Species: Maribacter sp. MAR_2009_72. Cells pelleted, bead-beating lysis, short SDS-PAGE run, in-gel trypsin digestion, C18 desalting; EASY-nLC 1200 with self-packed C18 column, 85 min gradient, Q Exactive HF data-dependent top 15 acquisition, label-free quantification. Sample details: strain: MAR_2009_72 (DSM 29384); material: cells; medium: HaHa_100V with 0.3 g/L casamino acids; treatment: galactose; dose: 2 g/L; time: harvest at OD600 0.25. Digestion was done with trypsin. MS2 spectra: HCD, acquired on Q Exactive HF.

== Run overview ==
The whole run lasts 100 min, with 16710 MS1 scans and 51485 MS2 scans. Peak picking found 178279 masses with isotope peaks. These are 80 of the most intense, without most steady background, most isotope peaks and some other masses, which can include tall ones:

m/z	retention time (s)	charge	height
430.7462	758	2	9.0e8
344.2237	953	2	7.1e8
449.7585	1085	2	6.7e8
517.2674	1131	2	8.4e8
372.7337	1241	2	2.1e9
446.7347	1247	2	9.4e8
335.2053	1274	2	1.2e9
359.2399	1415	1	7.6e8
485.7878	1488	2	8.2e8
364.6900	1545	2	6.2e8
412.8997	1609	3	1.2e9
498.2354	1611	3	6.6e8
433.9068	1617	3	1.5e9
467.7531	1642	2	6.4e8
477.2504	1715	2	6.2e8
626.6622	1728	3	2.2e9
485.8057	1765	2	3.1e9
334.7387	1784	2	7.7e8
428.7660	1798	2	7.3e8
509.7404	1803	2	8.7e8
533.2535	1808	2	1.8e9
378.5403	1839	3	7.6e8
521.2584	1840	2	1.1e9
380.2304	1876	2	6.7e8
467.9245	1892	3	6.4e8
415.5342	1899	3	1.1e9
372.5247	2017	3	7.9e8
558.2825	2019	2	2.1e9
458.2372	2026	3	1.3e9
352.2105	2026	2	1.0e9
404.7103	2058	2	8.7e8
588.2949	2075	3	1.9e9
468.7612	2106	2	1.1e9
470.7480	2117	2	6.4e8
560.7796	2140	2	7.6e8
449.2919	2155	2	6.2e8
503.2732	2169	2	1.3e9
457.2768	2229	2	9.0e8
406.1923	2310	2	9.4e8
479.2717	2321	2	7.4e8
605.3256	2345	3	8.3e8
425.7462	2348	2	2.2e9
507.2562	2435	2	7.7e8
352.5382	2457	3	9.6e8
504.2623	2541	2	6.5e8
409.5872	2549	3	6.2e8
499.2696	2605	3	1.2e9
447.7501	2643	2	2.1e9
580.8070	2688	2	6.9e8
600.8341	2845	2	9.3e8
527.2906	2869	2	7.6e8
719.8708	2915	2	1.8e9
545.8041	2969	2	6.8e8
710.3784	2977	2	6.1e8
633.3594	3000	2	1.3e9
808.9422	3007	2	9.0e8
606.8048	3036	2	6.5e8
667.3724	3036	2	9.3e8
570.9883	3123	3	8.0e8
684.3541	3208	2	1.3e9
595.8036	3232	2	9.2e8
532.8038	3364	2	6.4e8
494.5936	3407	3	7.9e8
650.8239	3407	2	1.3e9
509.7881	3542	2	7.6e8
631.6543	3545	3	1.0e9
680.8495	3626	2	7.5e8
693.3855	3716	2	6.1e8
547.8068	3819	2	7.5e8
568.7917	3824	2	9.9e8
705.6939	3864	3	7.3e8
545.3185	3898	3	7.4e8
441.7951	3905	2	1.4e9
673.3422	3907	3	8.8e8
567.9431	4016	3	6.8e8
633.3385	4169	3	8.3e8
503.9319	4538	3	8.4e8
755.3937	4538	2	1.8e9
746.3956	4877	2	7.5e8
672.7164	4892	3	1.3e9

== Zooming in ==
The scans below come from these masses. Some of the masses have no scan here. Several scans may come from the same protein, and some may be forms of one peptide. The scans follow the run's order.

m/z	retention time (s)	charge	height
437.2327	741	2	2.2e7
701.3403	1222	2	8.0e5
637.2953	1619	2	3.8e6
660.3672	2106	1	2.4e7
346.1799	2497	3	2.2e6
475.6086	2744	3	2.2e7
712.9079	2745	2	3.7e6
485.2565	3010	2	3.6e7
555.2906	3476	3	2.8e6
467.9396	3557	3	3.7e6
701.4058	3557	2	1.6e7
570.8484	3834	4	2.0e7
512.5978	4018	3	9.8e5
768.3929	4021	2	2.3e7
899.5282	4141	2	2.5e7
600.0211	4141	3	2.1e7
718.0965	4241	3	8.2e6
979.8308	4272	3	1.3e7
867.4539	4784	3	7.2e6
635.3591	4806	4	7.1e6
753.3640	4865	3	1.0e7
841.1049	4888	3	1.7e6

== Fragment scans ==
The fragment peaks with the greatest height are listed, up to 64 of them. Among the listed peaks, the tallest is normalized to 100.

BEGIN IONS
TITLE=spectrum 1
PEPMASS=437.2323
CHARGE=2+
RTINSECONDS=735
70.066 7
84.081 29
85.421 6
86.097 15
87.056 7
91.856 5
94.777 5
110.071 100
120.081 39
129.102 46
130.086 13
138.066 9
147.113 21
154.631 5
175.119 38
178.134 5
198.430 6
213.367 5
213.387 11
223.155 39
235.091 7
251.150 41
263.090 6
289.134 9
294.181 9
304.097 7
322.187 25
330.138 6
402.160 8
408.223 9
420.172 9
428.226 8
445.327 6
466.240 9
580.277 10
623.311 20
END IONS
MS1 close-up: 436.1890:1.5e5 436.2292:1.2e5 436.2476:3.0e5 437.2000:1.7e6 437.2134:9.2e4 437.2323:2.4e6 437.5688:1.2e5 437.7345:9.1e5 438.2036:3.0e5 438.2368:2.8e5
Candidate: HLSQNFK
Conf.: 98%
Other possibilities: nothing close
From: Response regulator receiver domain-containing protein (SAMN05192540_2954, A0A1H4RT50, Maribacter dokdonensis)
Annotated peaks:
y1	147.113
y2	294.181
y3	408.223
y5	623.311
b2	251.150
b4	466.240
b5	580.277
y1-18	129.102
y1-17	130.086
a2	223.155
precursor-18^2	428.226
SQN internal	330.138
K-17 immonium	84.081
L/I immonium	86.097
N immonium	87.056
H immonium	110.071
F immonium	120.081

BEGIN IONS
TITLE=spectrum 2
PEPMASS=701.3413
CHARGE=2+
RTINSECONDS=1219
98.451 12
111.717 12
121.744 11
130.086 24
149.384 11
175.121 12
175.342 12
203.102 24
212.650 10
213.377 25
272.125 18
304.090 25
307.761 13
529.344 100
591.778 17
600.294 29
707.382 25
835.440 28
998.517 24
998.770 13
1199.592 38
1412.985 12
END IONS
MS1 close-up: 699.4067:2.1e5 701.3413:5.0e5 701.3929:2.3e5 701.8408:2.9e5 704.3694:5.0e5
Candidate: TTSNYQQEFRK
Conf.: 90%
Other possibilities: nothing close
From: Response regulator receiver domain-containing protein (SAMN05192540_2954, A0A1H4RT50, Maribacter dokdonensis)
Annotated peaks:
y5	707.382
y6	835.440
y7	998.517
y9	1199.592
y9^2	600.294
b2	203.102
y1-17	130.086
y9-17^2	591.778
b3-18	272.125

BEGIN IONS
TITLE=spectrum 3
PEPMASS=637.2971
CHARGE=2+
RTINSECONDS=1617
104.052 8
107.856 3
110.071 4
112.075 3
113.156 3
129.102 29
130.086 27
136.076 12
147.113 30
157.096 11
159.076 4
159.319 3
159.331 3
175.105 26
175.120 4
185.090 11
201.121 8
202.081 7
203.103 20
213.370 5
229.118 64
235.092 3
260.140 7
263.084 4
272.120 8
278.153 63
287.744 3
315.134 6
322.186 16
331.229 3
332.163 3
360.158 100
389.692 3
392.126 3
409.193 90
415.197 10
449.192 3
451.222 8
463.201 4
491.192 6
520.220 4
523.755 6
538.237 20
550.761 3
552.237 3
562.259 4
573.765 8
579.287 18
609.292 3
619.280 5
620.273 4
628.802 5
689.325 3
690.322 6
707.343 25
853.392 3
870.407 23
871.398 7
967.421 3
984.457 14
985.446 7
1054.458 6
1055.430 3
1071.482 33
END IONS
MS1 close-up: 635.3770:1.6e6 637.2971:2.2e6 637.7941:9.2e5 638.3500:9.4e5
Relative to scan 2, the neutral mass is about 128.09 Da lighter. Shared peaks include scan 2's b2. Moved by the same mass: that scan's y5 to 579.287 (y4 here), y6 to 707.343 (y5 here), y9 to 1071.482 (y8 here).
Candidate: TTSNYQQEFR
Conf.: 99%
Other possibilities: nothing close
From: Response regulator receiver domain-containing protein (SAMN05192540_2954, A0A1H4RT50, Maribacter dokdonensis)
Annotated peaks:
y1	175.120
y2	322.186
y3	451.222
y4	579.287
y5	707.343
y6	870.407
y7	984.457
y8	1071.482
b2	203.103
y4-17	562.259
y5-18	689.325
y5-17	690.322
y6-17	853.392
y7-17	967.421
y8-17	1054.458
b2-18	185.090
b3-18	272.120
a2	175.105
Y immonium	136.076

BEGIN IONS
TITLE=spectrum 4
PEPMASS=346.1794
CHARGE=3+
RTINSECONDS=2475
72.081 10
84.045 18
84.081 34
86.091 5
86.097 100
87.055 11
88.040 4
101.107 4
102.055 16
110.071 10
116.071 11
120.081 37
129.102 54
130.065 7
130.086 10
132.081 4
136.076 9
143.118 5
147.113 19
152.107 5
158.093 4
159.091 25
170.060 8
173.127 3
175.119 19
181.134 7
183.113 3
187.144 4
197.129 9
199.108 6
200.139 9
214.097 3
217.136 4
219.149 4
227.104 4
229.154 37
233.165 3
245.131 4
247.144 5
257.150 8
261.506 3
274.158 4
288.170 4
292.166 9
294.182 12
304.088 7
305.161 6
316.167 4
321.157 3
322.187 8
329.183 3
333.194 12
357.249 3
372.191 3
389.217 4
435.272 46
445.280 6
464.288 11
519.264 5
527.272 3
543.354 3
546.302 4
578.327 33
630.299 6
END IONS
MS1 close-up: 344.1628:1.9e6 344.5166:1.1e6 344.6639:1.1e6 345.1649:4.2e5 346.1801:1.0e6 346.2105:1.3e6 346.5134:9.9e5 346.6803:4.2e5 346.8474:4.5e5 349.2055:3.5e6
Candidate: KYPEWWK
Conf.: 75%
Other possibilities: something unlisted [25%]
From: Response regulator receiver domain-containing protein (SAMN05192540_2954, A0A1H4RT50, Maribacter dokdonensis), if the peptide is right
Annotated peaks:
y1	147.113
y2	333.194
y3	519.264
b2	292.166
b3	389.217
y1-18	129.102
y1-17	130.086
y2-17	316.167
y4-18	630.299
b2-18	274.158
b3-17	372.191
a1	101.107
E-18 immonium	84.045
K-17 immonium	84.081
E immonium	102.055
Y immonium	136.076
W immonium	159.091

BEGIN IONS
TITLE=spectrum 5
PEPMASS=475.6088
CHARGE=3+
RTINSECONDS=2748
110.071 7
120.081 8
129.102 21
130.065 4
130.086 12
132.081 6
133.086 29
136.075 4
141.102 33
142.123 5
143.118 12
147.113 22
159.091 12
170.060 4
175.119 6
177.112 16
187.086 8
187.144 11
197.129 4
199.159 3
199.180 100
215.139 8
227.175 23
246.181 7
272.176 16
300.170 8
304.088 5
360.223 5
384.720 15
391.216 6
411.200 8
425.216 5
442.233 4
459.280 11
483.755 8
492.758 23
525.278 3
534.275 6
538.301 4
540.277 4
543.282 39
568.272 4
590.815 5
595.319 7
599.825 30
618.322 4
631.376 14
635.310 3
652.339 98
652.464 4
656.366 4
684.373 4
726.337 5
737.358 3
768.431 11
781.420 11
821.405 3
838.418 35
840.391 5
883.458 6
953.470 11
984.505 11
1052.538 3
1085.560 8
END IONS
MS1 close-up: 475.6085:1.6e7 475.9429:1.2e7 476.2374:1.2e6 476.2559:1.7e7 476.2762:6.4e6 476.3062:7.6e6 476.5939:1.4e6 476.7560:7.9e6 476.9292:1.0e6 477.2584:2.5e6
Candidate: LIITTDHGTINVK
Conf.: 99%
Other possibilities: nothing close
From: Response regulator receiver domain-containing protein (SAMN05192540_2954, A0A1H4RT50, Maribacter dokdonensis)
Annotated peaks:
y1	147.113
y2	246.181
y3	360.223
y6	631.376
y7	768.431
y7^2	384.720
y8	883.458
y8^2	442.233
y9	984.505
y9^2	492.758
y10	1085.560
y10^2	543.282
y11^2	599.825
y12^2	656.366
b2	227.175
y1-18	129.102
y1-17	130.086
y9-18^2	483.755
y10-18^2	534.275
y11-18^2	590.815
a2	199.180
IT-28 internal	187.144
IT-18 internal	197.129
IT internal	215.139
H immonium	110.071

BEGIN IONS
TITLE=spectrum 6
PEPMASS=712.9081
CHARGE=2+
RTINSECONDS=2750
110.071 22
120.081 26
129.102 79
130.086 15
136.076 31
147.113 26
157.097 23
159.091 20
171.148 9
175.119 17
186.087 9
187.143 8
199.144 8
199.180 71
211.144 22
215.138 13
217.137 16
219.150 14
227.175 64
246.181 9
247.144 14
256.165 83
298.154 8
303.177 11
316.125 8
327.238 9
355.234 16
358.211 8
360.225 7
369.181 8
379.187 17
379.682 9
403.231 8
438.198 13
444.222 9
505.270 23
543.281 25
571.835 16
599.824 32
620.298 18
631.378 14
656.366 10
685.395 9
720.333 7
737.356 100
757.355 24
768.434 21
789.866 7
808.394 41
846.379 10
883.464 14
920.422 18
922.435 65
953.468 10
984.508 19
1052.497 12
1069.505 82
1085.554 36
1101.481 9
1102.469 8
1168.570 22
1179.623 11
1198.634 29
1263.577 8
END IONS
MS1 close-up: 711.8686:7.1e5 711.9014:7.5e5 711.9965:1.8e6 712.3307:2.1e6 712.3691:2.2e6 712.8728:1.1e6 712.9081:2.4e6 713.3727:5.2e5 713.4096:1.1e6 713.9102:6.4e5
Same neutral mass as scan 5, at another charge and at about the same time. Shared peaks include that scan's y6, y7, y8, y9, y10, y10^2, y11^2 and y12^2.
Candidate: LIITTDHGTINVK
Conf.: 99%
Other possibilities: nothing close
From: Response regulator receiver domain-containing protein (SAMN05192540_2954, A0A1H4RT50, Maribacter dokdonensis)
Annotated peaks:
y1	147.113
y2	246.181
y3	360.225
y6	631.378
y7	768.434
y8	883.464
y9	984.508
y10	1085.554
y10^2	543.281
y11	1198.634
y11^2	599.824
y12^2	656.366
b2	227.175
b11	1179.623
y1-18	129.102
y1-17	130.086
a2	199.180
H immonium	110.071
Another precursor seems to contribute: GVVVFNAPYSNTR [z=2] - b2 157.097, y1 175.119, b3 256.165, b4 355.234, y6 737.356, y7 808.394, y8 922.435, y9 1069.505, y10 1168.570

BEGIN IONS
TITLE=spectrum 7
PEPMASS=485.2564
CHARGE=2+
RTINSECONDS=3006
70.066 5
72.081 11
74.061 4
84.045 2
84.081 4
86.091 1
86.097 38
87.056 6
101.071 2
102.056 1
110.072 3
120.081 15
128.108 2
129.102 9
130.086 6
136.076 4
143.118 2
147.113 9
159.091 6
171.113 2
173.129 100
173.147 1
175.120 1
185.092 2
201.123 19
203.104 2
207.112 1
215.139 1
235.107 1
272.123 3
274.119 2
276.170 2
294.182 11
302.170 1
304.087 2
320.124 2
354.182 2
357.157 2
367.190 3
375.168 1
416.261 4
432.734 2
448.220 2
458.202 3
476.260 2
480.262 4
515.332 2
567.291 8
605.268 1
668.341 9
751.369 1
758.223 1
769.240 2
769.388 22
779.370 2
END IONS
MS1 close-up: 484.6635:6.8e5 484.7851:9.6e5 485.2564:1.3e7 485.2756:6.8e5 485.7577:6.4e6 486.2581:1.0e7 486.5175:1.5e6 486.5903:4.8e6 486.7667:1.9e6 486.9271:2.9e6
Candidate: SLTTSWFK
Conf.: 99%
Other possibilities: nothing close
From: Response regulator receiver domain-containing protein (SAMN05192540_2954, A0A1H4RT50, Maribacter dokdonensis)
Annotated peaks:
y1	147.113
y2	294.182
y3	480.262
y4	567.291
y5	668.341
y6	769.388
b2	201.123
b3	302.170
y1-18	129.102
y1-17	130.086
y2-18	276.170
y7-18^2	432.734
a2	173.129
TT-18 internal	185.092
TT internal	203.104
LT internal	215.139
SW internal	274.119
TSW-18 internal	357.157
TSW internal	375.168
T immonium	74.061
K-17 immonium	84.081
L/I immonium	86.097
F immonium	120.081
W immonium	159.091

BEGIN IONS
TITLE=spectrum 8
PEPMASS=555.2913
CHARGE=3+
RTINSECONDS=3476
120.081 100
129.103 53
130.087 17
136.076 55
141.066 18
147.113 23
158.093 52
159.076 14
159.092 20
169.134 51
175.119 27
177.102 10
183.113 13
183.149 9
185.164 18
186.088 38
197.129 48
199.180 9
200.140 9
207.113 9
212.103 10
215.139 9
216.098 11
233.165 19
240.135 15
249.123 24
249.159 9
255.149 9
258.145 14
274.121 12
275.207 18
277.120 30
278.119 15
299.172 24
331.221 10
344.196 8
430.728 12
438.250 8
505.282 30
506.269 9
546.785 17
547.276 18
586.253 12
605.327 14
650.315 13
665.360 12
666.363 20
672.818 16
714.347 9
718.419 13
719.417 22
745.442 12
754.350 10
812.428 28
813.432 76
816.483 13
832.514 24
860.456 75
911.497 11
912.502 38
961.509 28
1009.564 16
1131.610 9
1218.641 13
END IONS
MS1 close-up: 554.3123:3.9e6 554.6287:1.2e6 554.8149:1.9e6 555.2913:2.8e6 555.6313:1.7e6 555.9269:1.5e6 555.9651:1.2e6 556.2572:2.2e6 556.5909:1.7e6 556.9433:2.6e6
Candidate: NAIFSGLTPLDMEKK
Conf.: 90%
Other possibilities: nothing close
From: Response regulator receiver domain-containing protein (SAMN05192540_2954, A0A1H4RT50, Maribacter dokdonensis)
Annotated peaks:
y1	147.113
y2	275.207
y5	650.315
y7	860.456
y7^2	430.728
y8	961.509
y10	1131.610
y11	1218.641
b2	186.088
b3	299.172
y1-18	129.103
y1-17	130.087
a2	158.093
SGL-18 internal	240.135
SGL internal	258.145
PLDME internal	586.253
PLDMEK internal	714.347
F immonium	120.081

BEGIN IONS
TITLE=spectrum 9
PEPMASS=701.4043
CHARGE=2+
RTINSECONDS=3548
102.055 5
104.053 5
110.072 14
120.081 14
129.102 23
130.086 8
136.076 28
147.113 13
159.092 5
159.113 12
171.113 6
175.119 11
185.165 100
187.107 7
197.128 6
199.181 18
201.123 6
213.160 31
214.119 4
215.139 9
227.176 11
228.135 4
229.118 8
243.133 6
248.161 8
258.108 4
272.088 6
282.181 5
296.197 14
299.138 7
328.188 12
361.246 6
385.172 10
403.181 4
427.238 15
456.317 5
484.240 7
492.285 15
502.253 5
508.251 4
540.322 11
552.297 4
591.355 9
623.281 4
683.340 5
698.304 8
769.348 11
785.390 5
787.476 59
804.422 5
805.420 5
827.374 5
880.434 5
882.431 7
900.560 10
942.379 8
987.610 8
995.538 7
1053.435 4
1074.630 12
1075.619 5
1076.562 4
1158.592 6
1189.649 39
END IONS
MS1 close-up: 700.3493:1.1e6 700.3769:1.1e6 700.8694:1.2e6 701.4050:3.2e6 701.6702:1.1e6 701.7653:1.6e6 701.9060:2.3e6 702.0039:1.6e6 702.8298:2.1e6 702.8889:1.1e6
Candidate: VIDSSLPVVMITK
Conf.: 99%
Other possibilities: nothing close
From: a variant or close relative of Response regulator receiver domain-containing protein (SAMN05192540_2954, A0A1H4RT50, Maribacter dokdonensis)
Annotated peaks:
y1	147.113
y2	248.161
y3	361.246
y4	492.285
y5	591.355
y7	787.476
y8	900.560
y10	1074.630
y11	1189.649
b2	213.160
b3	328.188
b5	502.253
y1-18	129.102
y1-17	130.086
b5-18	484.240
a2	185.165
PV internal	197.128
SL internal	201.123
IT internal	215.139
ID internal	229.118
PVV internal	296.197
IDSS internal	403.181
PVVM internal	427.238
PVVMI internal	540.322
M immonium	104.053

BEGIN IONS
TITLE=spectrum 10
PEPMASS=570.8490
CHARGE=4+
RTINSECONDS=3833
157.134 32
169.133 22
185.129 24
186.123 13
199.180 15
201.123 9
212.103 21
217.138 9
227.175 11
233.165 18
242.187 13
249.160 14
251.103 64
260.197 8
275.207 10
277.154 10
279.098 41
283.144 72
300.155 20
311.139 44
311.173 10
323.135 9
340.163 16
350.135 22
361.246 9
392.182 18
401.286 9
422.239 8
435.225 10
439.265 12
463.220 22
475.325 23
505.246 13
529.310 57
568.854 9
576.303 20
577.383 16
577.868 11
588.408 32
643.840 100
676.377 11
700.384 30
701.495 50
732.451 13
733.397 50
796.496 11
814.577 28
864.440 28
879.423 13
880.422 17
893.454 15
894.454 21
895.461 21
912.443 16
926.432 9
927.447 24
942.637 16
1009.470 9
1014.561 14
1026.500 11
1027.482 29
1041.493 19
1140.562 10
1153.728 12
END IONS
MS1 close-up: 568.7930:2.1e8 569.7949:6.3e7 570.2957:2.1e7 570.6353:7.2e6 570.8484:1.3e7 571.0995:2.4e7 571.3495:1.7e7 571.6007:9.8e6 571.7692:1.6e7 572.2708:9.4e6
Candidate: IADYLIKPVNPNQILLSLKK
Conf.: 99%
Other possibilities: nothing close
From: Response regulator receiver domain-containing protein (SAMN05192540_2954, A0A1H4RT50, Maribacter dokdonensis)
Annotated peaks:
y2	275.207
y4	475.325
y5	588.408
y6	701.495
y7	814.577
y8	942.637
y10	1153.728
y13^2	732.451
y14^2	796.496
b2	185.129
b3	300.155
b4	463.220
b5	576.303
y10-17^2	568.854
a2	157.134
a4	435.225
PVN internal	311.173
PNQ internal	340.163
ADY internal	350.135
DYL internal	392.182
KPVN internal	439.265
Another precursor seems to contribute: ILDRGEAGDNVGILLR [z=3] - b2 227.175, y3 401.286, b9 927.447, b10 1041.493, b11 1140.562

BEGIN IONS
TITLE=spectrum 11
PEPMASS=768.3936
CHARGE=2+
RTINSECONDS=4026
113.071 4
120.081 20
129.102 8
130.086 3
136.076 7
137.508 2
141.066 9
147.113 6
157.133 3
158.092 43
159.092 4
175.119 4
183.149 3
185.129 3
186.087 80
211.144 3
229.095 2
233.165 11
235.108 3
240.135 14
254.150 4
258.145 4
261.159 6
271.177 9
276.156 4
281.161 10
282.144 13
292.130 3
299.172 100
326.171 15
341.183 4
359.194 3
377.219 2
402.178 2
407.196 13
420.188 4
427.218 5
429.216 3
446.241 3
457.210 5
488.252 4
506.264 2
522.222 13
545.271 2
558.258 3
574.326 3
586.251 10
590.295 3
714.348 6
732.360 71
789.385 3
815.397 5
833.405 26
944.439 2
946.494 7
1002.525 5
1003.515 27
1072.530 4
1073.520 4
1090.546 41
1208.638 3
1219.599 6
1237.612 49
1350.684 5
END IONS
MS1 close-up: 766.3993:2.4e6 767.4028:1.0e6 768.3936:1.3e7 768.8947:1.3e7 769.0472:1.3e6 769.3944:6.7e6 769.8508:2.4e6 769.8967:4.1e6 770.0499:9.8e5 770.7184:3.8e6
Against scan 8, the neutral mass is about 128.08 Da lighter. Shared peaks include scan 8's b2, b3 and y1. Shifted by that mass: scan 8's y7 to 732.360 (y6 here), y10 to 1003.515 (y9 here), y11 to 1090.546 (y10 here).
Candidate: NAIFSGLTPLDMEK
Conf.: 99%
Other possibilities: nothing close
From: Response regulator receiver domain-containing protein (SAMN05192540_2954, A0A1H4RT50, Maribacter dokdonensis)
Annotated peaks:
y1	147.113
y2	276.156
y3	407.196
y4	522.222
y6	732.360
y7	833.405
y8	946.494
y9	1003.515
y10	1090.546
y11	1237.612
b2	186.087
b3	299.172
b4	446.241
b6	590.295
y1-18	129.102
y1-17	130.086
y2-18	258.145
y6-18	714.348
y7-18	815.397
y10-18	1072.530
y10-17	1073.520
y11-18	1219.599
b3-18	281.161
b3-17	282.144
b4-17	429.216
a2	158.092
a3	271.177
AI-28 internal	157.133
PL-28 internal	183.149
AI internal	185.129
PL internal	211.144
IF-28 internal	233.165
FS internal	235.108
IF internal	261.159
FSG internal	292.130
PLD internal	326.171
SGLT internal	359.194
TPLD internal	427.218
PLDM internal	457.210
PLDME internal	586.251
F immonium	120.081

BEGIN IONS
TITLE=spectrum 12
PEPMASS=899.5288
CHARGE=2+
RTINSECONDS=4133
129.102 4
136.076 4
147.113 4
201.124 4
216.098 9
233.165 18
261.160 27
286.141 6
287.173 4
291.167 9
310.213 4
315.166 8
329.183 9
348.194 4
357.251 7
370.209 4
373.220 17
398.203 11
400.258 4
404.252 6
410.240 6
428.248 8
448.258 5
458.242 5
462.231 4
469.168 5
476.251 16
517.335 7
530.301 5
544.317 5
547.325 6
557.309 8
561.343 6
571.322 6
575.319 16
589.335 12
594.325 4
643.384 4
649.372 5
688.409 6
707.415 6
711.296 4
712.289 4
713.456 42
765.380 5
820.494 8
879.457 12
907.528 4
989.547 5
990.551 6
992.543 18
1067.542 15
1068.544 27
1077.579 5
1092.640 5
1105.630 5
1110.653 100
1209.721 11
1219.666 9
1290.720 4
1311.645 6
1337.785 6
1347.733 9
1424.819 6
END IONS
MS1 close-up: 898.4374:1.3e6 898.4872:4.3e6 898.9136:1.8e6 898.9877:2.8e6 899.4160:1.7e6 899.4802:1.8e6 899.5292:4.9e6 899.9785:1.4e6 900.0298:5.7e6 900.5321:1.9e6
Candidate: IFLSGAVPSNVPVLLSGK
Conf.: 99%
Other possibilities: nothing close
Annotated peaks:
y1	147.113
y3	291.167
y4	404.252
y5	517.335
y7	713.456
y11	1110.653
y12	1209.721
y14	1337.785
y15	1424.819
b2	261.160
b6	589.335
b7	688.409
y1-18	129.102
y11-18	1092.640
b6-18	571.322
a2	233.165
a6	561.343
LS internal	201.124
SGA internal	216.098
PVL internal	310.213
SGAV internal	315.166
LSGA internal	329.183
FLS internal	348.194
VPSN internal	398.203
NVPV internal	410.240
PSNVPV internal	594.325
Another precursor seems to contribute: TTTFGANIITEYIPTR [z=2] - y3 373.220, y5 649.372, y7 879.457, y8 992.543, y9 1105.630, y10 1219.666, y12 1347.733

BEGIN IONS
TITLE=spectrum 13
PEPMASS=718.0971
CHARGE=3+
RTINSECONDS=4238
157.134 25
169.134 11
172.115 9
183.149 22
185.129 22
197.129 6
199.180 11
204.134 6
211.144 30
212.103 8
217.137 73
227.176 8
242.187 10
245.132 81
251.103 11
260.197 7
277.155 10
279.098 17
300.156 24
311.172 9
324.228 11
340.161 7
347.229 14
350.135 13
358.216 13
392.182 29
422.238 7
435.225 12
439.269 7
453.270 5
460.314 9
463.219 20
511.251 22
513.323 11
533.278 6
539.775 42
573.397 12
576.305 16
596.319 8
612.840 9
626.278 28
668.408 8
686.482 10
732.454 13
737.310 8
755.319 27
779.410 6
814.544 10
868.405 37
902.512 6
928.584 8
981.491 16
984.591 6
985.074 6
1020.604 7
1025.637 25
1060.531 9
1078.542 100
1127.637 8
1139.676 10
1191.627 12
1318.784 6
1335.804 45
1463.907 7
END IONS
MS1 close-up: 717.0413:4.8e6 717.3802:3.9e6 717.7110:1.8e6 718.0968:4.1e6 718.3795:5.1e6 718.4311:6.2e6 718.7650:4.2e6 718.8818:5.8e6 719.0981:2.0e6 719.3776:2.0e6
Against scan 10, this peptide measures about 128.10 Da lighter. Recurring here: scan 10's b2, b3, b4 and b5. Shifted by that mass: scan 10's y4 to 347.229 (y3 here), y5 to 460.314 (y4 here), y6 to 573.397 (y5 here), y7 to 686.482 (y6 here), y8 to 814.544 (y7 here).
Candidate: IADYLIKPVNPNQILLSLK
Conf.: 99%
Other possibilities: nothing close
From: Response regulator receiver domain-containing protein (SAMN05192540_2954, A0A1H4RT50, Maribacter dokdonensis)
Annotated peaks:
y2	260.197
y3	347.229
y4	460.314
y5	573.397
y6	686.482
y7	814.544
y8	928.584
y9	1025.637
y9^2	513.323
y10	1139.676
y12	1335.804
y12^2	668.408
y13	1463.907
y13^2	732.454
y17^2	984.591
b2	185.129
b3	300.156
b4	463.219
b5	576.305
b10	1127.637
y2-18	242.187
y12-17	1318.784
a2	157.134
a4	435.225
PVN internal	311.172
PNQ internal	340.161
ADY internal	350.135
DYL internal	392.182
KPVN internal	439.269

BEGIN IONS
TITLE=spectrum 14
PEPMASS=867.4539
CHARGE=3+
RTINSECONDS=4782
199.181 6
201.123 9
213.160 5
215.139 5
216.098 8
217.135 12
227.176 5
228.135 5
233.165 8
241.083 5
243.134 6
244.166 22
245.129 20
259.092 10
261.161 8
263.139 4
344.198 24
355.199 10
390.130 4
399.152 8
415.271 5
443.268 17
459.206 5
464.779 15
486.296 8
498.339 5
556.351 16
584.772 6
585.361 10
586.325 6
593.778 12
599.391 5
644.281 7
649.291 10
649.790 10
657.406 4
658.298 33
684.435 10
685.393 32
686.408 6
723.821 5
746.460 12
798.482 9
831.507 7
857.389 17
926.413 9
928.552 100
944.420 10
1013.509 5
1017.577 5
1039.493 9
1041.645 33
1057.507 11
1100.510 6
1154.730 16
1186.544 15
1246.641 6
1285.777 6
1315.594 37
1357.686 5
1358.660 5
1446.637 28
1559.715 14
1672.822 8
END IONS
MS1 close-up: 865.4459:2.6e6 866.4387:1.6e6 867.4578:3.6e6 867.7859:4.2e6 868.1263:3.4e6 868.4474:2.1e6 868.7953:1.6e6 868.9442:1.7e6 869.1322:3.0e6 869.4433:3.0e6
Candidate: NTYQHGGVSLEEMIIPFVVLEPK
Conf.: 99%
Other possibilities: nothing close
From: Response regulator receiver domain-containing protein (SAMN05192540_2954, A0A1H4RT50, Maribacter dokdonensis)
Annotated peaks:
y2	244.166
y4	486.296
y5	585.361
y6	684.435
y7	831.507
y8	928.552
y8^2	464.779
y9	1041.645
y10	1154.730
y11	1285.777
b2	216.098
b5	644.281
b8	857.389
b9	944.420
b10	1057.507
b11	1186.544
b11^2	593.778
b12	1315.594
b12^2	658.298
b13	1446.637
b13^2	723.821
b14	1559.715
b15	1672.822
y3-18	355.199
b9-18	926.413
b10-18	1039.493
b11-18^2	584.772
b12-18^2	649.291
b12-17^2	649.790
II-28 internal	199.181
SL internal	201.123
VL internal	213.160
LE-28 internal	215.139
PF-28 internal	217.135
II internal	227.176
EE-18 internal	241.083
LE internal	243.134
PF internal	245.129
EE internal	259.092
PFV internal	344.198
PFVV internal	443.268
SLEE internal	459.206
PFVVL internal	556.351
PFVVLE internal	685.393

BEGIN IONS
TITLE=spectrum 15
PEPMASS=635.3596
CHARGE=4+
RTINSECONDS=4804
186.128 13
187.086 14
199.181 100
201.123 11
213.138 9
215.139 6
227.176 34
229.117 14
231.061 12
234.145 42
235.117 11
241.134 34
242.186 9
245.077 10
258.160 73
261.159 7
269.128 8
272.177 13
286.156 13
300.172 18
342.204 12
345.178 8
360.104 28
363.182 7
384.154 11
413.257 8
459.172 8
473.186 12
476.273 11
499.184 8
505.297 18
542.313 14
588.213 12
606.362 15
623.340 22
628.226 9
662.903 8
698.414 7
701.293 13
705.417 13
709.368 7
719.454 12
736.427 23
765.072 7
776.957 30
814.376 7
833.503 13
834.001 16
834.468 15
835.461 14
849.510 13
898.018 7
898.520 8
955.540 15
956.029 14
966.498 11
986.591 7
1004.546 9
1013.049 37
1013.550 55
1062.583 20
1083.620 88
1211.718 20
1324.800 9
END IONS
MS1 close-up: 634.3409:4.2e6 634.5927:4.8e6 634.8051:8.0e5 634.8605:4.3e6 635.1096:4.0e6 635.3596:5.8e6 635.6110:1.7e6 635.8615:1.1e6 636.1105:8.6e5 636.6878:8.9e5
Candidate: ILWVDDEIDLLKPHIIFLESK selected as M+2
Conf.: 99%
Other possibilities: nothing close
From: Response regulator receiver domain-containing protein (SAMN05192540_2954, A0A1H4RT50, Maribacter dokdonensis)
Annotated peaks:
y2	234.145
y4	476.273
y5	623.340
y6	736.427
y7	849.510
y9	1083.620
y9^2	542.313
y10	1211.718
y10^2	606.362
y11	1324.800
y11^2	662.903
y13^2	776.957
y14^2	833.503
y15^2	898.018
y16^2	955.540
y17^2	1013.049
y18^2	1062.583
b2	227.176
b3	413.257
y3-18	345.178
y17-17^2	1004.546
b8-18	966.498
a2	199.181
ID-28 internal	201.123
ID internal	229.117
DD internal	231.061
PH internal	235.117
LK internal	242.186
DE internal	245.077
WV-28 internal	258.160
IF internal	261.159
LW-28 internal	272.177
WV internal	286.156
LW internal	300.172
IDL internal	342.204
DDE internal	360.104
VDDE internal	459.172
DDEI internal	473.186
y14^2 iso1	834.001
y15^2 iso1	898.520
y17^2 iso1	1013.550

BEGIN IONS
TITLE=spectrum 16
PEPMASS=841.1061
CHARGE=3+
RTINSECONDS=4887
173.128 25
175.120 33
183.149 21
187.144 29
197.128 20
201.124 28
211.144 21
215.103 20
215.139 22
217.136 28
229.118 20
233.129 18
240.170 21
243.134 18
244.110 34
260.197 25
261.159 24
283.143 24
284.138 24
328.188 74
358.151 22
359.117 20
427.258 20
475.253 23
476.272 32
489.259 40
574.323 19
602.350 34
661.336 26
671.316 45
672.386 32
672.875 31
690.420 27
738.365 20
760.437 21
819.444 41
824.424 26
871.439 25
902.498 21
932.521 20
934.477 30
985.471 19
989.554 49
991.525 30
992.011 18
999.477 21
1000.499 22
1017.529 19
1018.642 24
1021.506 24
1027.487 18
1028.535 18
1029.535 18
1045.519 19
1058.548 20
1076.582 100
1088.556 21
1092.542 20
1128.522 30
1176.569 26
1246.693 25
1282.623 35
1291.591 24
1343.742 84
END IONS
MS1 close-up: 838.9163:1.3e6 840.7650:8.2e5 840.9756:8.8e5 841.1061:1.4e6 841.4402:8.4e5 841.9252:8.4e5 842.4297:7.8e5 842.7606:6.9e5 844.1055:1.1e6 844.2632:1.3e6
Candidate: VDIVFLDENMPGISGLETLSEIK selected as M+2
Conf.: 99%
Other possibilities: nothing close
From: Response regulator receiver domain-containing protein (SAMN05192540_2954, A0A1H4RT50, Maribacter dokdonensis)
Annotated peaks:
y2	260.197
y4	476.272
y7	819.444
y8	932.521
y9	989.554
y10	1076.582
y12	1246.693
y13	1343.742
y13^2	672.386
b2	215.103
b3	328.188
b4	427.258
b5	574.323
b9	1045.519
b10	1176.569
a9	1017.529
DEN internal	359.117
DIVF internal	475.253

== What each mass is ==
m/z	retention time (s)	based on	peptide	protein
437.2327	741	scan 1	HLSQNFK	Response regulator receiver domain-containing protein (A0A1H4RT50)
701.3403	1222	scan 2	TTSNYQQEFRK	Response regulator receiver domain-containing protein (A0A1H4RT50)
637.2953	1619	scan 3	TTSNYQQEFR	Response regulator receiver domain-containing protein (A0A1H4RT50)
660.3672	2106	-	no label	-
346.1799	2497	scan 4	KYPEWWK (uncertain)	Response regulator receiver domain-containing protein (A0A1H4RT50), if the peptide is right
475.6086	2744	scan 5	LIITTDHGTINVK	Response regulator receiver domain-containing protein (A0A1H4RT50)
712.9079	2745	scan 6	LIITTDHGTINVK	Response regulator receiver domain-containing protein (A0A1H4RT50)
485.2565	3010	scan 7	SLTTSWFK	Response regulator receiver domain-containing protein (A0A1H4RT50)
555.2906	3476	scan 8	NAIFSGLTPLDMEKK	Response regulator receiver domain-containing protein (A0A1H4RT50)
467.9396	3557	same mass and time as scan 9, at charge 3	VIDSSLPVVMITK	a variant or close relative of Response regulator receiver domain-containing protein (A0A1H4RT50)
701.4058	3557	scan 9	VIDSSLPVVMITK	a variant or close relative of Response regulator receiver domain-containing protein (A0A1H4RT50)
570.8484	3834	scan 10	IADYLIKPVNPNQILLSLKK	Response regulator receiver domain-containing protein (A0A1H4RT50)
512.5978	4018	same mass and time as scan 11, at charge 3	NAIFSGLTPLDMEK	Response regulator receiver domain-containing protein (A0A1H4RT50)
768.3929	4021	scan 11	NAIFSGLTPLDMEK	Response regulator receiver domain-containing protein (A0A1H4RT50)
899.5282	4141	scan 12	IFLSGAVPSNVPVLLSGK	-
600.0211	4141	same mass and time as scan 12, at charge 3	IFLSGAVPSNVPVLLSGK	-
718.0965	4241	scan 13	IADYLIKPVNPNQILLSLK	Response regulator receiver domain-containing protein (A0A1H4RT50)
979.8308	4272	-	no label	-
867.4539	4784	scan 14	NTYQHGGVSLEEMIIPFVVLEPK	Response regulator receiver domain-containing protein (A0A1H4RT50)
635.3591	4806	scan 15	ILWVDDEIDLLKPHIIFLESK selected as M+2	Response regulator receiver domain-containing protein (A0A1H4RT50)
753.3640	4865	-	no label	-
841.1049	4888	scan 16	VDIVFLDENMPGISGLETLSEIK selected as M+2	Response regulator receiver domain-containing protein (A0A1H4RT50)

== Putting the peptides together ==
- Scans 1, 2, 3, 5, 6, 7, 8, 9, 10, 11, 13, 14, 15 and 16: 13 peptides of Response regulator receiver domain-containing protein (SAMN05192540_2954, A0A1H4RT50, Maribacter dokdonensis) or of its close relatives. Scan 4 may belong here too.